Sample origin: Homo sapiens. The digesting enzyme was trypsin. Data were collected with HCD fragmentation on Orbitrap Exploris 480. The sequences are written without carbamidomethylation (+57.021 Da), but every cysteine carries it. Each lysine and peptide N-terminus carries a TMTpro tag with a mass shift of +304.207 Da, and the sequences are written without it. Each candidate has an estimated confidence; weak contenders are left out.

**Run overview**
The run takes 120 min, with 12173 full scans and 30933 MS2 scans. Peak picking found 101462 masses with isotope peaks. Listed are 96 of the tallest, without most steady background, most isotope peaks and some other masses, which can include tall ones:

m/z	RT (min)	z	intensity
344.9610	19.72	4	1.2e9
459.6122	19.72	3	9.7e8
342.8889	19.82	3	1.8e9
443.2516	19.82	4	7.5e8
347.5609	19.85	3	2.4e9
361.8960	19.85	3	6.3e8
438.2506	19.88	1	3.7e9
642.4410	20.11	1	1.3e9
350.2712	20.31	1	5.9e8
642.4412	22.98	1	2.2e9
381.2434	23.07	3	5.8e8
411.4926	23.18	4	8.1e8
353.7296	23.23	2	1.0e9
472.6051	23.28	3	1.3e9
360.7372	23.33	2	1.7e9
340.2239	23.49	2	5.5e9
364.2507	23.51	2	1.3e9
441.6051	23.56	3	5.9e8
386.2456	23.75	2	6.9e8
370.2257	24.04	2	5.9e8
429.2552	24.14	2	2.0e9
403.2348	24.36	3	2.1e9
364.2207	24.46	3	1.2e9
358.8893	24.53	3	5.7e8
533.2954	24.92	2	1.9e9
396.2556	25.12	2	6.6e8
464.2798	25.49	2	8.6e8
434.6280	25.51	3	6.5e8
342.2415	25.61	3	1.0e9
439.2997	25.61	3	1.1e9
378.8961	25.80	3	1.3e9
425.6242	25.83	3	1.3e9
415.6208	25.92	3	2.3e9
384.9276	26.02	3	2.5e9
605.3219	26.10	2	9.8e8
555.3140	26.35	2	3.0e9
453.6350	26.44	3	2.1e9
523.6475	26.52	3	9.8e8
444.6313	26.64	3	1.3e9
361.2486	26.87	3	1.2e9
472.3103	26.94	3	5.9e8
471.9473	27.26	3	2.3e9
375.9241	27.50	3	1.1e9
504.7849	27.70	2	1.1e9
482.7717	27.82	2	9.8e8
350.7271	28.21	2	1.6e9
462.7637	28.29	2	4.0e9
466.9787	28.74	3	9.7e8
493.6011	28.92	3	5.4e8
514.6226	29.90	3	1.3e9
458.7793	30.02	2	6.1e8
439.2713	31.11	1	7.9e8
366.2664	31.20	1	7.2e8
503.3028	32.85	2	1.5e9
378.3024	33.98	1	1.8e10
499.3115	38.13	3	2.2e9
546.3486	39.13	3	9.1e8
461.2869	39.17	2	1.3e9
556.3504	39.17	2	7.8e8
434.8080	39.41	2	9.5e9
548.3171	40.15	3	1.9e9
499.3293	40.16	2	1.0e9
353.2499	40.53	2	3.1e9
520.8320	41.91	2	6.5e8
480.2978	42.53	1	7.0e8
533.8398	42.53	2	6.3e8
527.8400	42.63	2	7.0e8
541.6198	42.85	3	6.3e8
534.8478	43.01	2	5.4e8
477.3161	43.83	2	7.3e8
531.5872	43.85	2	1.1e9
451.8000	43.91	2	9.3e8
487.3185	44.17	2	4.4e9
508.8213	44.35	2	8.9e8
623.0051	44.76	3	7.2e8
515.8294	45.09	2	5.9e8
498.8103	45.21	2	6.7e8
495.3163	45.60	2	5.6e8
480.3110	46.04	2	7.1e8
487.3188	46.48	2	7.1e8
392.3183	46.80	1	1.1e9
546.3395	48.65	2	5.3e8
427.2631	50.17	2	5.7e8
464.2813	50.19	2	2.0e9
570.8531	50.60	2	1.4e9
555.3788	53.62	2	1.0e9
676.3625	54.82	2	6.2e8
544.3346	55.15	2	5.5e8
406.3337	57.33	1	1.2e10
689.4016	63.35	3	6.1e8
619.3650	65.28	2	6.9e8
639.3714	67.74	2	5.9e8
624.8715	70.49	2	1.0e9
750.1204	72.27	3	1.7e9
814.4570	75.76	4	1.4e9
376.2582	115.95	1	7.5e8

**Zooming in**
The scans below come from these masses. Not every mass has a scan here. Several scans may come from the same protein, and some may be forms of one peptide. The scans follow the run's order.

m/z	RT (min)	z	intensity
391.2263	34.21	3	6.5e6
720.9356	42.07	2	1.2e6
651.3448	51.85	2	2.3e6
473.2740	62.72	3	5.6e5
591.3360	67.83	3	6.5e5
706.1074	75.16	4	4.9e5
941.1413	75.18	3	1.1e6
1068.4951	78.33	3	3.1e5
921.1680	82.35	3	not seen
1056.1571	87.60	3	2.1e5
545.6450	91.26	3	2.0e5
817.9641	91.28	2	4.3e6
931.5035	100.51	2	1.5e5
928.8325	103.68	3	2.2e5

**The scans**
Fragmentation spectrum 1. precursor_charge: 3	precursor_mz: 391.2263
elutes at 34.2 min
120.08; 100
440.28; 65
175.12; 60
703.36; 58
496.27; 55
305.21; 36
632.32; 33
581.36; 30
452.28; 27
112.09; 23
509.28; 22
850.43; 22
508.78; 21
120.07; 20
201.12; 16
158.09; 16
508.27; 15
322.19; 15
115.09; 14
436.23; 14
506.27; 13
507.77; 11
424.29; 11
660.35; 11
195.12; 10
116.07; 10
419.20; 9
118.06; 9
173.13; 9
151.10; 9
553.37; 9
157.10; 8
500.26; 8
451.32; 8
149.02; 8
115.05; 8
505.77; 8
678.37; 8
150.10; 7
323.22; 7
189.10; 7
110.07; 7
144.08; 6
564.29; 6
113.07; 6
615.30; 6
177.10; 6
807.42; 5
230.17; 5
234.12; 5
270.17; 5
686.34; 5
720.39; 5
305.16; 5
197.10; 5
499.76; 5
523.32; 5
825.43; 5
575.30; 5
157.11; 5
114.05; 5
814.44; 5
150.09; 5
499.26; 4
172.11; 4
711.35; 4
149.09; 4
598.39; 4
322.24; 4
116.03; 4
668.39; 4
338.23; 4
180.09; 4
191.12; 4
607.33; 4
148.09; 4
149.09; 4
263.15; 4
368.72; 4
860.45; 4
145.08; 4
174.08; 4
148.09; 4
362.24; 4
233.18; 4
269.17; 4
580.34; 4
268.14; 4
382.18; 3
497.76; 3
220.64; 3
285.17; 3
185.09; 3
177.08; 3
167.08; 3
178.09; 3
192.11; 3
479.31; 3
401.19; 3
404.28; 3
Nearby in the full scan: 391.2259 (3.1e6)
Ions assigned: y(1) +R = 175.12, y(2) +F = 322.19, y(3) +N = 436.23, y(6) +AGR = 720.39, b(1) +F = 452.28, b(2) +A = 523.32, b(3) +G = 580.34, b(4)^2 +R = 368.72, y(1)-H2O = 157.11, y(1)-NH3 = 158.09, y(2)-NH3 = 305.16, y(3)-NH3 = 419.20, y(4)-NH3 = 575.30, y(5)-NH3 = 632.32, y(6)-NH3 = 703.36, a(1) = 424.29, int. AGR = 285.17, imm(R-NH3) = 112.09, imm(F) = 120.08, intact tag = 305.21
Putative peptide: FAGRNFR
How sure: 99%
Protein: Alpha-enolase (ENO1, P06733)

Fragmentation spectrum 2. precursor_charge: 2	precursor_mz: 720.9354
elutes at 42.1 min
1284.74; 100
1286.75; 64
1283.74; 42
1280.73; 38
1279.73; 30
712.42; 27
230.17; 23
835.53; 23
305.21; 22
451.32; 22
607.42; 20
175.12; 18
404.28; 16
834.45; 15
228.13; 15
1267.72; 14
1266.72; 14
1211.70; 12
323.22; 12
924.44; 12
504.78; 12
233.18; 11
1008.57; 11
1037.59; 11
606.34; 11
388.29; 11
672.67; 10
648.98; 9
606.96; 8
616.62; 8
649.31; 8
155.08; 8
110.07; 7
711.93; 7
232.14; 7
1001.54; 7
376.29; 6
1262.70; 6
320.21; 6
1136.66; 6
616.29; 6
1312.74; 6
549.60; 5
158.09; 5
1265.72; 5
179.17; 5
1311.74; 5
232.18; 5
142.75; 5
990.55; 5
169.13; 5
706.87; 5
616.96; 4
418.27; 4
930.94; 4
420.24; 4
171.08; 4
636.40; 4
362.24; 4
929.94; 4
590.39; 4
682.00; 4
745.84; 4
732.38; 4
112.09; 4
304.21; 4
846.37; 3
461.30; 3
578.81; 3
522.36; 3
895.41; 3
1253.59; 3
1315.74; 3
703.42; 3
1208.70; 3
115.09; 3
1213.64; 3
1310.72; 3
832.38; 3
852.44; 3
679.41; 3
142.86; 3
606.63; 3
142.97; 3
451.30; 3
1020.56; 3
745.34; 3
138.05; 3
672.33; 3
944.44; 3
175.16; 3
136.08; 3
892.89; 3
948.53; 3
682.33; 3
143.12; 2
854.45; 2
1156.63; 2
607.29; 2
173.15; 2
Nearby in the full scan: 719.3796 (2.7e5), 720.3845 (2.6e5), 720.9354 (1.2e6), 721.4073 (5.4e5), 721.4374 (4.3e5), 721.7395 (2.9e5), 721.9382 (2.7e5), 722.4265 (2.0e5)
Ions assigned: y(1) +K = 451.32, y(2) +R = 607.42, y(4) +LD = 835.53, y(4)^2 = 418.27, y(6) +SD = 1037.59, b(1) +V = 404.28, b(3) +SD = 606.34, b(5) +LD = 834.45, b(6) +R = 990.55, y(2)-NH3 = 590.39, y(6)-NH3 = 1020.56, a(1) = 376.29, p-H2O^2 = 711.93, p-NH3^2 = 712.42, imm(R-NH3) = 112.09, intact tag = 305.21
Putative peptide: VSDLDRK
How sure: 55%
Protein: Laminin subunit gamma-1 (LAMC1, P11047), if the peptide is right

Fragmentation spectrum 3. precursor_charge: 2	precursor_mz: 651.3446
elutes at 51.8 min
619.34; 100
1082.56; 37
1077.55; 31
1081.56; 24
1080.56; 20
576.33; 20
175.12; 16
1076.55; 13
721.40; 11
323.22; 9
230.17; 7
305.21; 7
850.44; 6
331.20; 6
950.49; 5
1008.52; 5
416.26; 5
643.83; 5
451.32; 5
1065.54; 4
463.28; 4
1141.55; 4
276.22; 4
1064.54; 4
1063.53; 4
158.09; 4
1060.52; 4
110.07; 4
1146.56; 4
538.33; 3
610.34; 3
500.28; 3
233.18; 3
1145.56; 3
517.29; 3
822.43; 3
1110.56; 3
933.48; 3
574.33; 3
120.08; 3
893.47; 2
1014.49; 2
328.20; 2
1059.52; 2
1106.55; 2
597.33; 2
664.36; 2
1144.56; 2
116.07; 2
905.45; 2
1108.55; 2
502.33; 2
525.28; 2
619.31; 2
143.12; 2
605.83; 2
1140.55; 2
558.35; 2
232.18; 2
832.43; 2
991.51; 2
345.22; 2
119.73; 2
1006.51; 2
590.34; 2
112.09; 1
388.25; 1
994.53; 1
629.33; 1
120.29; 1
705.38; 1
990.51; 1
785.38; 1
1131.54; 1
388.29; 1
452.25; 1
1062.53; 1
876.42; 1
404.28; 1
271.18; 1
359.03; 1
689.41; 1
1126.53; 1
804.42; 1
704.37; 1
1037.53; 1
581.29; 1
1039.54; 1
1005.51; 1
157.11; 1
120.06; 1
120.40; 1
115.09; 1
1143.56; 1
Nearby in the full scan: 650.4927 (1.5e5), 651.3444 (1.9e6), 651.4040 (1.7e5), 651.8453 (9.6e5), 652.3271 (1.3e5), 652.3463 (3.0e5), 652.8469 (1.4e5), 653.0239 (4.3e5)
Ions assigned: y(1) +R = 175.12, y(3) +GL = 345.22, y(4) +A = 416.26, y(6) +GT = 574.33, y(7) +F = 721.40, y(8) +E = 850.44, b(1) +M[+15.9949] = 452.25, b(2) +E = 581.29, b(4) +FG = 785.38, b(7) +TAG = 1014.49, y(1)-H2O = 157.11, y(1)-NH3 = 158.09, y(2)-NH3 = 271.18, y(3)-NH3 = 328.20, y(5)-NH3 = 500.28, y(7)-NH3 = 704.37, y(8)-H2O = 832.43, b(2)-CH4SO = 517.29, b(3)-CH4SO = 664.36, b(5)-CH4SO = 822.43, b(6)-CH4SO = 893.47, b(7)-CH4SO = 950.49, p-CH4SO^2 = 619.34, imm(R-NH3) = 112.09, imm(F) = 120.08, intact tag = 305.21
Putative peptide: M[+15.9949]EFGTAGLR
How sure: 90%
Protein: Phosphopentomutase (PGM2, Q96G03)

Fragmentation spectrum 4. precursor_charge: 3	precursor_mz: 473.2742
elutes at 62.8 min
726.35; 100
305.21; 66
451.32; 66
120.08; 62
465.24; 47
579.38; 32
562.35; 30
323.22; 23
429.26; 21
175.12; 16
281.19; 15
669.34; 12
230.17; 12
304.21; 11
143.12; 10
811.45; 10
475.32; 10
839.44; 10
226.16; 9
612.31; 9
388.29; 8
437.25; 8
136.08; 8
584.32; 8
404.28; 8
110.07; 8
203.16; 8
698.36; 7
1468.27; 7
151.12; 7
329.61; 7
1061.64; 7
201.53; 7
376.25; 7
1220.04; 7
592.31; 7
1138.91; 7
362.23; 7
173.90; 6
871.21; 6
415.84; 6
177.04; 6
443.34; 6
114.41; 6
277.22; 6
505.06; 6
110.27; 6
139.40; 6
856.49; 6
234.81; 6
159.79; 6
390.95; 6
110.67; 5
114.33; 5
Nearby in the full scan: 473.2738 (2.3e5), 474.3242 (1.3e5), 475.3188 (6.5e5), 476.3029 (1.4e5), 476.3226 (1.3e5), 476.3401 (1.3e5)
Ions assigned: y(1) +K = 451.32, y(1)^2 = 226.16, y(2) +Q = 579.38, b(1) +C = 465.24, b(2) +F = 612.31, b(3) +G = 669.34, b(4) +G = 726.35, b(5) +L = 839.44, y(2)-NH3 = 562.35, a(1) = 437.25, a(2) = 584.32, a(4) = 698.36, a(5) = 811.45, imm(F) = 120.08, intact tag = 305.21
Putative peptide: CFGGLQK
How sure: 85%
Protein: S-formylglutathione hydrolase (ESD, P10768)

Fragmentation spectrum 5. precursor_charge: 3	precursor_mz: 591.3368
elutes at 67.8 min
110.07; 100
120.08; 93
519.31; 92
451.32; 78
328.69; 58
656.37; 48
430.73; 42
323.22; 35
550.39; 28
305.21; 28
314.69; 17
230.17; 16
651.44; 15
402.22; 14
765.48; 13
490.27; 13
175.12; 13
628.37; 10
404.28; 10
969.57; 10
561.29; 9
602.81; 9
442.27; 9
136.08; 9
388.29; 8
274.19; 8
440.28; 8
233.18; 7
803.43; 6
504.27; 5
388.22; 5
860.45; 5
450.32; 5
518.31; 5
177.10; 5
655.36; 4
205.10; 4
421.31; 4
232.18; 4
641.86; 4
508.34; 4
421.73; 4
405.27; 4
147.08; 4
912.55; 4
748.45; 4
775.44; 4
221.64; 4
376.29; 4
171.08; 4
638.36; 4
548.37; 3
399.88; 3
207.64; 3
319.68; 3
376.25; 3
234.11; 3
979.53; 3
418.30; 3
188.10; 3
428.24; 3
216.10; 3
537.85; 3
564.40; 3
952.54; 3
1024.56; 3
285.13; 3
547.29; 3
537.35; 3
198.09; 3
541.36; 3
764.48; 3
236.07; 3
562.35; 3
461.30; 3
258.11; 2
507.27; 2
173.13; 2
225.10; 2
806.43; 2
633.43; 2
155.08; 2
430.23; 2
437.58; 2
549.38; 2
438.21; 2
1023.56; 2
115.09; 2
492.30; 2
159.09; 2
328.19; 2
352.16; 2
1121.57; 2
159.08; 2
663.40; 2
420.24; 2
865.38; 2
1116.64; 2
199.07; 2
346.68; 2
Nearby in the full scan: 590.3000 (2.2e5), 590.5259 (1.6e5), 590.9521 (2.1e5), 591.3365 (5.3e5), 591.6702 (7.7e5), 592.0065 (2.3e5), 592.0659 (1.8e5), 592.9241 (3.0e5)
Ions assigned: y(1) +K = 451.32, y(2) +V = 550.39, y(3) +T = 651.44, y(4) +N = 765.48, y(5) +F = 912.55, y(6) +G = 969.57, y(7) +F = 1116.64, b(1) +V = 404.28, b(2) +D = 519.31, b(3) +H = 656.37, b(3)^2 = 328.69, b(4) +F = 803.43, b(4)^2 = 402.22, b(5) +G = 860.45, b(5)^2 = 430.73, b(6)^2 +F = 504.27, b(7) +N = 1121.57, b(7)^2 = 561.29, y(3)-H2O = 633.43, y(4)-NH3 = 748.45, y(6)-NH3 = 952.54, b(3)-H2O = 638.36, b(3)-H2O^2 = 319.68, b(5)-H2O^2 = 421.73, b(8)-H2O^2 = 602.81, a(1) = 376.29, a(3) = 628.37, a(4) = 775.44, int. FG-CO = 177.10, int. NT-CO = 188.10, int. NT-H2O = 198.09, int. FG = 205.10, int. NT = 216.10, int. HF = 285.13, int. FGF = 352.16, imm(H) = 110.07, imm(F) = 120.08, intact tag = 305.21
Putative peptide: VDHFGFNTVK
How sure: 99%
Protein: Lysosomal Pro-X carboxypeptidase (PRCP, P42785)

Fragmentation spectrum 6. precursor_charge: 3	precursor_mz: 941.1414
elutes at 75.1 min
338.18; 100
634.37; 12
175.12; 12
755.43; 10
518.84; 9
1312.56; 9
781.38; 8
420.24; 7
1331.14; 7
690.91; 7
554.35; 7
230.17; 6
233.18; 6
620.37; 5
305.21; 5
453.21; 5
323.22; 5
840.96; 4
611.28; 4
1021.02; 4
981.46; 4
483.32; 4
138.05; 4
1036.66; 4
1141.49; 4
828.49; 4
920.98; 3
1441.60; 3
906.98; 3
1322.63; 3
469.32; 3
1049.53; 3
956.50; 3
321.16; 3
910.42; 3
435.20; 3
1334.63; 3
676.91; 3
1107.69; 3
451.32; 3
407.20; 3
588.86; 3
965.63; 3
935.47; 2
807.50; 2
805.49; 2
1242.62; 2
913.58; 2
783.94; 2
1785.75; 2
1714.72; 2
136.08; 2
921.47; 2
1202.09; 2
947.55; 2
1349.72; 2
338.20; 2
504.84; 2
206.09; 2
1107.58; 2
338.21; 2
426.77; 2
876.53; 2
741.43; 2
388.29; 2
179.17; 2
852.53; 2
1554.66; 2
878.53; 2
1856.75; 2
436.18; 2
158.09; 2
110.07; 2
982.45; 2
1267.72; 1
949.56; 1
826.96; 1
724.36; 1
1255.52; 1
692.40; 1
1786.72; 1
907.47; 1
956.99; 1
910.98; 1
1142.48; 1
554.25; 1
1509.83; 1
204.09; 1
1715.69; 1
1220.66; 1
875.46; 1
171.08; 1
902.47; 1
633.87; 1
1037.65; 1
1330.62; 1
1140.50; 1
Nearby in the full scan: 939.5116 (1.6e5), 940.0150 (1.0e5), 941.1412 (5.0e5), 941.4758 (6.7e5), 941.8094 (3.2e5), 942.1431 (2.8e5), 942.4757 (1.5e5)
Ions assigned: y(1) +R = 175.12, y(2) +Y = 338.18, y(3) +N[+0.9840] = 453.21, y(4) +T = 554.25, y(5) +G = 611.28, y(6) +L = 724.36, y(7) +G = 781.38, y(8) +E = 910.42, y(9) +A = 981.46, y(10) +C = 1141.49, y(12) +GN = 1312.56, y(13) +E = 1441.60, y(15) +CL = 1714.72, y(16) +A = 1785.75, b(1) +D = 420.24, b(2) +K = 852.53, b(2)^2 = 426.77, b(3) +L = 965.63, b(3)^2 = 483.32, b(4) +A = 1036.66, b(4)^2 = 518.84, b(5)^2 +A = 554.35, b(6)^2 +C = 634.37, b(7)^2 +L = 690.91, b(8)^2 +E = 755.43, b(9)^2 +G = 783.94, b(10)^2 +N = 840.96, b(11)^2 +C = 920.98, b(12)^2 +A = 956.50, b(13)^2 +E = 1021.02, b(14)^2 +G = 1049.53, b(18)^2 = 1242.62, y(1)-NH3 = 158.09, y(2)-NH3 = 321.16, y(3)-H2O = 435.20, y(3)-NH3 = 436.18, p-NH3^3 = 935.47, imm(Y) = 136.08, intact tag = 305.21
Putative peptide: DKLAACLEGNCAEGLGTN[+0.9840]YR
How sure: 99%
Protein: Prothrombin (F2, P00734)

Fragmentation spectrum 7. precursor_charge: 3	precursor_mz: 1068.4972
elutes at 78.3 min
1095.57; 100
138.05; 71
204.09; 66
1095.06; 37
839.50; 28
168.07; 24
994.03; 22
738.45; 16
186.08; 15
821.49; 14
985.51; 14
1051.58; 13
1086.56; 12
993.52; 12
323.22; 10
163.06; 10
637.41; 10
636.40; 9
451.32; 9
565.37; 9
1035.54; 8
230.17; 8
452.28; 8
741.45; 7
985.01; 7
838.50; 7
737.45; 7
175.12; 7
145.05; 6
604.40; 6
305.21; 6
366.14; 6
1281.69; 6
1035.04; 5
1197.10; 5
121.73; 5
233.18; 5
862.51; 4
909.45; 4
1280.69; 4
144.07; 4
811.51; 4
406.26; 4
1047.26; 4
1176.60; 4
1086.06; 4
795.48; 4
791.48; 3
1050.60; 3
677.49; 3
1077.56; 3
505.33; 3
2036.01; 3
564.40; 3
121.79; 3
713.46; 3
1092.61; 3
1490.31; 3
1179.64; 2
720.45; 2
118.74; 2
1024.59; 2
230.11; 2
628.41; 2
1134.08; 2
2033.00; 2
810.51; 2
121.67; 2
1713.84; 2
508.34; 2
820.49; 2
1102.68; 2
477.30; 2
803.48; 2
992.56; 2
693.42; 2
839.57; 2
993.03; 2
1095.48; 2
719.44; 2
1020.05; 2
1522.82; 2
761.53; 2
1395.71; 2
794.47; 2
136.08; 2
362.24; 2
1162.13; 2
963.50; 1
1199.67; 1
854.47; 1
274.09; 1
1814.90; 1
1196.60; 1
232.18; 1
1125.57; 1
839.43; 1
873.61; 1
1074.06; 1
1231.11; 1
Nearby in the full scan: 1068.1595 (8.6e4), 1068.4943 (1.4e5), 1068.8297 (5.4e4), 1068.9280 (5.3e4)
Ions assigned: y(1) +R = 175.12, y(5) = 628.41, y(6) +Y = 791.48, y(7) +A = 862.51, y(9) +TE = 1092.61, y(10) +S = 1179.64, y(11) +T = 1280.69, y(12) +D = 1395.71, b(1) +T = 406.26, b(2) +A = 477.30, HexNAc fragment = 138.05, HexNAc fragment = 144.07, HexNAc-2H2O = 168.07, HexNAc-H2O = 186.08, HexNAc = 204.09, HexHexNAc = 366.14, Y0^2 = 993.52, Y1^2 = 1095.06, Y2^2 = 1196.60, imm(Y) = 136.08, intact tag = 305.21, Y0^2 isotope = 994.03, Y1^2 isotope = 1095.57, Y2^2 isotope = 1197.10, y(11) isotope = 1281.69
Putative peptide: TAN[+1216.4229]DTSTEAYNLLLR isolated at M+1
How sure: 90%
Protein: Laminin subunit gamma-1 (LAMC1, P11047)

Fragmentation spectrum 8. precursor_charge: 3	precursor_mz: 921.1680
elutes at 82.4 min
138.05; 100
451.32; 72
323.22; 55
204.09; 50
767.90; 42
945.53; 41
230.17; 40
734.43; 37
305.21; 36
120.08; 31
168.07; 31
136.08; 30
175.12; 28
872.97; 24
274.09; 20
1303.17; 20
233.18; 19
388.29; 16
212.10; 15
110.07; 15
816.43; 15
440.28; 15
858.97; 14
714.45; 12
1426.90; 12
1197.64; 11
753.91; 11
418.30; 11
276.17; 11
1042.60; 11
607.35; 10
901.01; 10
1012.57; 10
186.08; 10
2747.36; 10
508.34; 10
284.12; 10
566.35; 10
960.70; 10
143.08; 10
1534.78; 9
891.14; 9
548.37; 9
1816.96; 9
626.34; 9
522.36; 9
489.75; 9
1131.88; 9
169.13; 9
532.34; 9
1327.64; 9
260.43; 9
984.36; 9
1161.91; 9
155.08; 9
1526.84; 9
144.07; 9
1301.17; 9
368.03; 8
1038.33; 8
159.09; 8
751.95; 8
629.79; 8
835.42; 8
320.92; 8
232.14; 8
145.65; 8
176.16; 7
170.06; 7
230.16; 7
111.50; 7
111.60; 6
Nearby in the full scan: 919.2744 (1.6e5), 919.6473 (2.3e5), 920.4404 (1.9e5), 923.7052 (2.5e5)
Ions assigned: y(1) +K = 451.32, y(2) +D = 566.35, y(4) +PA = 734.43, y(6) +PN = 945.53, b(3) +CKD = 1012.57, b(8) = 1534.78, b(8)^2 = 767.90, b(9)^2 +P = 816.43, b(10)^2 +L = 872.97, int. PAD = 284.12, imm(F) = 120.08, intact tag = 305.21
Putative peptide: CKDGFFGNPLAPNPADK isolated at M+1
How sure: 99%
Protein: Laminin subunit gamma-1 (LAMC1, P11047)

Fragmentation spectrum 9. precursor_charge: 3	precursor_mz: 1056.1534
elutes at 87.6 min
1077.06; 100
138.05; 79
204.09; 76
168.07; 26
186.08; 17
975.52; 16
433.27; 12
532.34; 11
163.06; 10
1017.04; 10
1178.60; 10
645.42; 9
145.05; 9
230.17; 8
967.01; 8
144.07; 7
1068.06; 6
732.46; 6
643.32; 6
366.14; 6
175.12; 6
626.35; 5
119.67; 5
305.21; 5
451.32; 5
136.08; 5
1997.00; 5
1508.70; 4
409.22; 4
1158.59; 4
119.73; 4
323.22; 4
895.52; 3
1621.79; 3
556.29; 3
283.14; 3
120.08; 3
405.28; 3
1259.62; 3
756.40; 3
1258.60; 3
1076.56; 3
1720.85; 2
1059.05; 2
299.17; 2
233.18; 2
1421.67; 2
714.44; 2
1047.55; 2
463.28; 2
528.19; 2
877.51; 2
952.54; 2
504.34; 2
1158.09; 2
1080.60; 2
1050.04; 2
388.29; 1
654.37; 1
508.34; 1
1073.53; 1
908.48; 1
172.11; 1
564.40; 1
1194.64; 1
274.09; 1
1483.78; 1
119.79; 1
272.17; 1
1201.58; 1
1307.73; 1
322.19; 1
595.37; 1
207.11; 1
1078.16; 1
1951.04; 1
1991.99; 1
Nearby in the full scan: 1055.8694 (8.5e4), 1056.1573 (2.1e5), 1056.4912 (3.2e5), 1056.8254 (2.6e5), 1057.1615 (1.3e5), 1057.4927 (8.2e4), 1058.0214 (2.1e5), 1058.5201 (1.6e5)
Ions assigned: y(1) +R = 175.12, y(2) +F = 322.19, y(3) +S = 409.22, y(4) +F = 556.29, y(5) +S = 643.32, y(6) +L = 756.40, b(1) +Q = 433.27, b(2) +V = 532.34, b(3) +L = 645.42, b(4) +S = 732.46, b(5) +Y = 895.52, b(6) +G = 952.54, b(7) +Q = 1080.60, b(8) +N = 1194.64, b(9) +L = 1307.73, b(4)-H2O = 714.44, b(5)-H2O = 877.51, a(1) = 405.28, a(2) = 504.34, HexNAc fragment = 138.05, HexNAc fragment = 144.07, HexNAc-2H2O = 168.07, HexNAc-H2O = 186.08, HexNAc = 204.09, HexHexNAc = 366.14, Hex2HexNAc = 528.19, Y0^2 = 975.52, Y1^2 = 1077.06, Y2^2 = 1178.60, Y3^2 = 1259.62, Y5^2 = 1421.67, imm(F) = 120.08, imm(Y) = 136.08, intact tag = 305.21
Putative peptide: QVLSYGQN[+1216.4229]LSFSFR
How sure: 90%
Protein: Laminin subunit gamma-1 (LAMC1, P11047)

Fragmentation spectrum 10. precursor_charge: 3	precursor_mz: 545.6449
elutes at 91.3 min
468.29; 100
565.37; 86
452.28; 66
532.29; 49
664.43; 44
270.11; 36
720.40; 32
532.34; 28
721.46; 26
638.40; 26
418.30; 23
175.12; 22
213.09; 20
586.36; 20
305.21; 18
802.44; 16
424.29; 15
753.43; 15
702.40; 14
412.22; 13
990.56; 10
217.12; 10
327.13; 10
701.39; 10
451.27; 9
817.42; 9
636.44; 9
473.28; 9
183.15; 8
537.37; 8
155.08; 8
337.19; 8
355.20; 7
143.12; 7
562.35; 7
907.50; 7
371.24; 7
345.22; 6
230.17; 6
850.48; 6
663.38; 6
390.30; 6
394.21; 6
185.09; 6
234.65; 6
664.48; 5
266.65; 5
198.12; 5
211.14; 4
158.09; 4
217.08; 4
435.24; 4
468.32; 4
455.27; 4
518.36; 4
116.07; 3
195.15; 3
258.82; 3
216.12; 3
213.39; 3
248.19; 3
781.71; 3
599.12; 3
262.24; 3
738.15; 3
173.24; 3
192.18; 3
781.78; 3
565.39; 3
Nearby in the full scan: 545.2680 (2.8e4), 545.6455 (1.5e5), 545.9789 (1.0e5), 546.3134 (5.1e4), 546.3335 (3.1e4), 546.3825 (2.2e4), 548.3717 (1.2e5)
Ions assigned: y(1) +R = 175.12, y(3) +GL = 345.22, y(4) +Q = 473.28, y(5) +L = 586.36, y(6) +D = 701.39, y(7) +T = 802.44, b(1) +L = 418.30, b(2) +N = 532.34, b(3) +M = 663.38, b(4) +G = 720.40, y(1)-NH3 = 158.09, y(4)-H2O = 455.27, b(4)-H2O = 702.40, a(1) = 390.30, intact tag = 305.21
Putative peptide: LNMGITDLQGLR
How sure: 90%

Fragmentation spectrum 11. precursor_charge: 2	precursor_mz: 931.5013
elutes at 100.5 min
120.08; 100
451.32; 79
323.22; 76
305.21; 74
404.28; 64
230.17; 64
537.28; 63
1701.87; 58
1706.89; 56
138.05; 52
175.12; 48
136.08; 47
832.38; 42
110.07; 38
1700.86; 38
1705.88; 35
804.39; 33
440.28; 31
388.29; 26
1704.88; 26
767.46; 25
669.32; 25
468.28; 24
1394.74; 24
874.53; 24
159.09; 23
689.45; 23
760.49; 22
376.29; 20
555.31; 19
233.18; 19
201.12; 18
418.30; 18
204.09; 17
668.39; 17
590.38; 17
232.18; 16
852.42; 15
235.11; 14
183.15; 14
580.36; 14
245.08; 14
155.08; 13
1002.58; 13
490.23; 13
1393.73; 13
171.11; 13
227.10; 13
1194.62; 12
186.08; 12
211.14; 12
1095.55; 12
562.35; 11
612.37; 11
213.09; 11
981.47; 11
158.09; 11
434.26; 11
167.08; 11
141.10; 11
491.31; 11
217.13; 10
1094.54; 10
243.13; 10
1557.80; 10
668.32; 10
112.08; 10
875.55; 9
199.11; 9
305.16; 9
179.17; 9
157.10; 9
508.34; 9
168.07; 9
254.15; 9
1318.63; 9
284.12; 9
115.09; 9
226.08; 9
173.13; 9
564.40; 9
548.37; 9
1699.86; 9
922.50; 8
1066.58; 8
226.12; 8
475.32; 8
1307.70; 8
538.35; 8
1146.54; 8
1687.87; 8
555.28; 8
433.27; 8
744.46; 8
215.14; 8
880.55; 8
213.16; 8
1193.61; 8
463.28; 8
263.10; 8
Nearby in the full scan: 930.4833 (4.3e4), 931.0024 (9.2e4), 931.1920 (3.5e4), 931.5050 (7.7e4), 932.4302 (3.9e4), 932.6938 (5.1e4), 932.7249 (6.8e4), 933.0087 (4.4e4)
Ions assigned: y(1) +R = 175.12, y(5) = 537.28, y(8) +LSD = 852.42, y(9) +E = 981.47, y(10) +L = 1094.54, y(11) +V = 1193.61, y(13) +SL = 1393.73, b(1) +Y = 468.28, b(2) +S = 555.31, b(3) +L = 668.39, b(4) +V = 767.46, b(5) +L = 880.55, y(1)-NH3 = 158.09, y(2)-NH3 = 305.16, a(1) = 440.28, imm(F) = 120.08, imm(Y) = 136.08, intact tag = 305.21, y(10) isotope = 1095.55, y(11) isotope = 1194.62, y(13) isotope = 1394.74
Putative peptide: YSLVLELSDSGAFR isolated at M+1
How sure: 99%
Protein: Adipocyte plasma membrane-associated protein (APMAP, Q9HDC9)

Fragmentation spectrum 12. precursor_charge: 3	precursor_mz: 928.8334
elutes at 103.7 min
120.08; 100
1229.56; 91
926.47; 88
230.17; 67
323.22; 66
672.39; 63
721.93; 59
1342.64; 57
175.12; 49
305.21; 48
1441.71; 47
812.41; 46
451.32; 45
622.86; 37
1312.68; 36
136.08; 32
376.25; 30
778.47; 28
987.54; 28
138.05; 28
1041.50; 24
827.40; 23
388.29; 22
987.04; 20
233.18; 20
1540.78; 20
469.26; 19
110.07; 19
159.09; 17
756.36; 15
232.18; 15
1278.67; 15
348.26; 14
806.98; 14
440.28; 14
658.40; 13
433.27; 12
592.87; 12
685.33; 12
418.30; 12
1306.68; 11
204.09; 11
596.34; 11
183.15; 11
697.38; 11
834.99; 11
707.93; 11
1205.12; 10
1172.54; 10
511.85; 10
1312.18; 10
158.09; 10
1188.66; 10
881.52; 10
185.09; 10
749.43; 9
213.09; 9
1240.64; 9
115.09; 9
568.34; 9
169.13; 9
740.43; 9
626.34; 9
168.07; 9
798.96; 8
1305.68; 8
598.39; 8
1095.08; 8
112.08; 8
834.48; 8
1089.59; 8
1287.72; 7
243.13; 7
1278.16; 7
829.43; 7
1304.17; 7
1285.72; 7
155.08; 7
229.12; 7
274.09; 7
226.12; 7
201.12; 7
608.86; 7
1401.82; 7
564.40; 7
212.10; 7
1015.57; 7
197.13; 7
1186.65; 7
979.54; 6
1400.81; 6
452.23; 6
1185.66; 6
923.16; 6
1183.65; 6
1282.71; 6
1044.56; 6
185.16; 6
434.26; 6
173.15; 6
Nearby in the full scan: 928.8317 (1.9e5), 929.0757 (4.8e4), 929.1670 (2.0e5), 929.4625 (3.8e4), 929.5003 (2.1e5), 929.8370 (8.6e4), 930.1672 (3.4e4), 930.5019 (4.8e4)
Ions assigned: y(1) +R = 175.12, y(3) +FF = 469.26, y(5) +SE = 685.33, y(6) +A = 756.36, y(7) +A = 827.40, y(8) +V = 926.47, y(9) +D = 1041.50, y(10) +M = 1172.54, y(11) +G = 1229.56, y(12) +I = 1342.64, y(13) +V = 1441.71, y(14) +V = 1540.78, y(15)^2 +K = 987.04, y(16)^2 +D = 1044.56, y(17)^2 +T = 1095.08, y(19)^2 +GY = 1205.12, b(1) +A = 376.25, b(2) +G = 433.27, b(3) +Y = 596.34, b(4) +T = 697.38, b(5) +D = 812.41, b(6)^2 +K = 622.86, b(7)^2 +V = 672.39, b(8)^2 +V = 721.93, b(9)^2 +I = 778.47, b(10)^2 +G = 806.98, b(13)^2 +MDV = 979.54, b(19)^2 = 1305.68, y(1)-NH3 = 158.09, y(3)-NH3 = 452.23, a(1) = 348.26, a(3) = 568.34, p-NH3^3 = 923.16, imm(F) = 120.08, imm(Y) = 136.08, intact tag = 305.21, y(15)^2 isotope = 987.54
Putative peptide: AGYTDKVVIGMDVAASEFFR
How sure: 99%
Protein: Alpha-enolase (ENO1, P06733)

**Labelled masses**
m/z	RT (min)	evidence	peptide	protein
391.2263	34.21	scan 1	FAGRNFR	ENO1
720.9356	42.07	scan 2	VSDLDRK (uncertain)	LAMC1, if the peptide is right
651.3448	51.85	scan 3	M[+15.9949]EFGTAGLR	PGM2
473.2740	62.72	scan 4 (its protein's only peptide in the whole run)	CFGGLQK	ESD (rests on one peptide)
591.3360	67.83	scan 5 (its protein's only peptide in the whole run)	VDHFGFNTVK	PRCP (rests on one peptide)
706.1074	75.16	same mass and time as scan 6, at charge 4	DKLAACLEGNCAEGLGTN[+0.9840]YR	F2
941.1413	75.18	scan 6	DKLAACLEGNCAEGLGTN[+0.9840]YR	F2
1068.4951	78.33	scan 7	TAN[+1216.4229]DTSTEAYNLLLR isolated at M+1	LAMC1
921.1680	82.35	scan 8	CKDGFFGNPLAPNPADK isolated at M+1	LAMC1
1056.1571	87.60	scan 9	QVLSYGQN[+1216.4229]LSFSFR	LAMC1
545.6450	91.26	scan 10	LNMGITDLQGLR	-
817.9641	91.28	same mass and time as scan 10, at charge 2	LNMGITDLQGLR	-
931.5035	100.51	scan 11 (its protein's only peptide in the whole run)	YSLVLELSDSGAFR isolated at M+1	APMAP (rests on one peptide)
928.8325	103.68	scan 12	AGYTDKVVIGMDVAASEFFR	ENO1

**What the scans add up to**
- Scans 1 and 12: 2 peptides of Alpha-enolase (ENO1, P06733). These scans cover residues 234-253 and 423-429 of its 434 residues.
- Scans 7, 8 and 9: 3 peptides of Laminin subunit gamma-1 (LAMC1, P11047). These scans cover residues 569-582, 864-880 and 1203-1217 of its 1609 residues. Scan 2 may belong here too.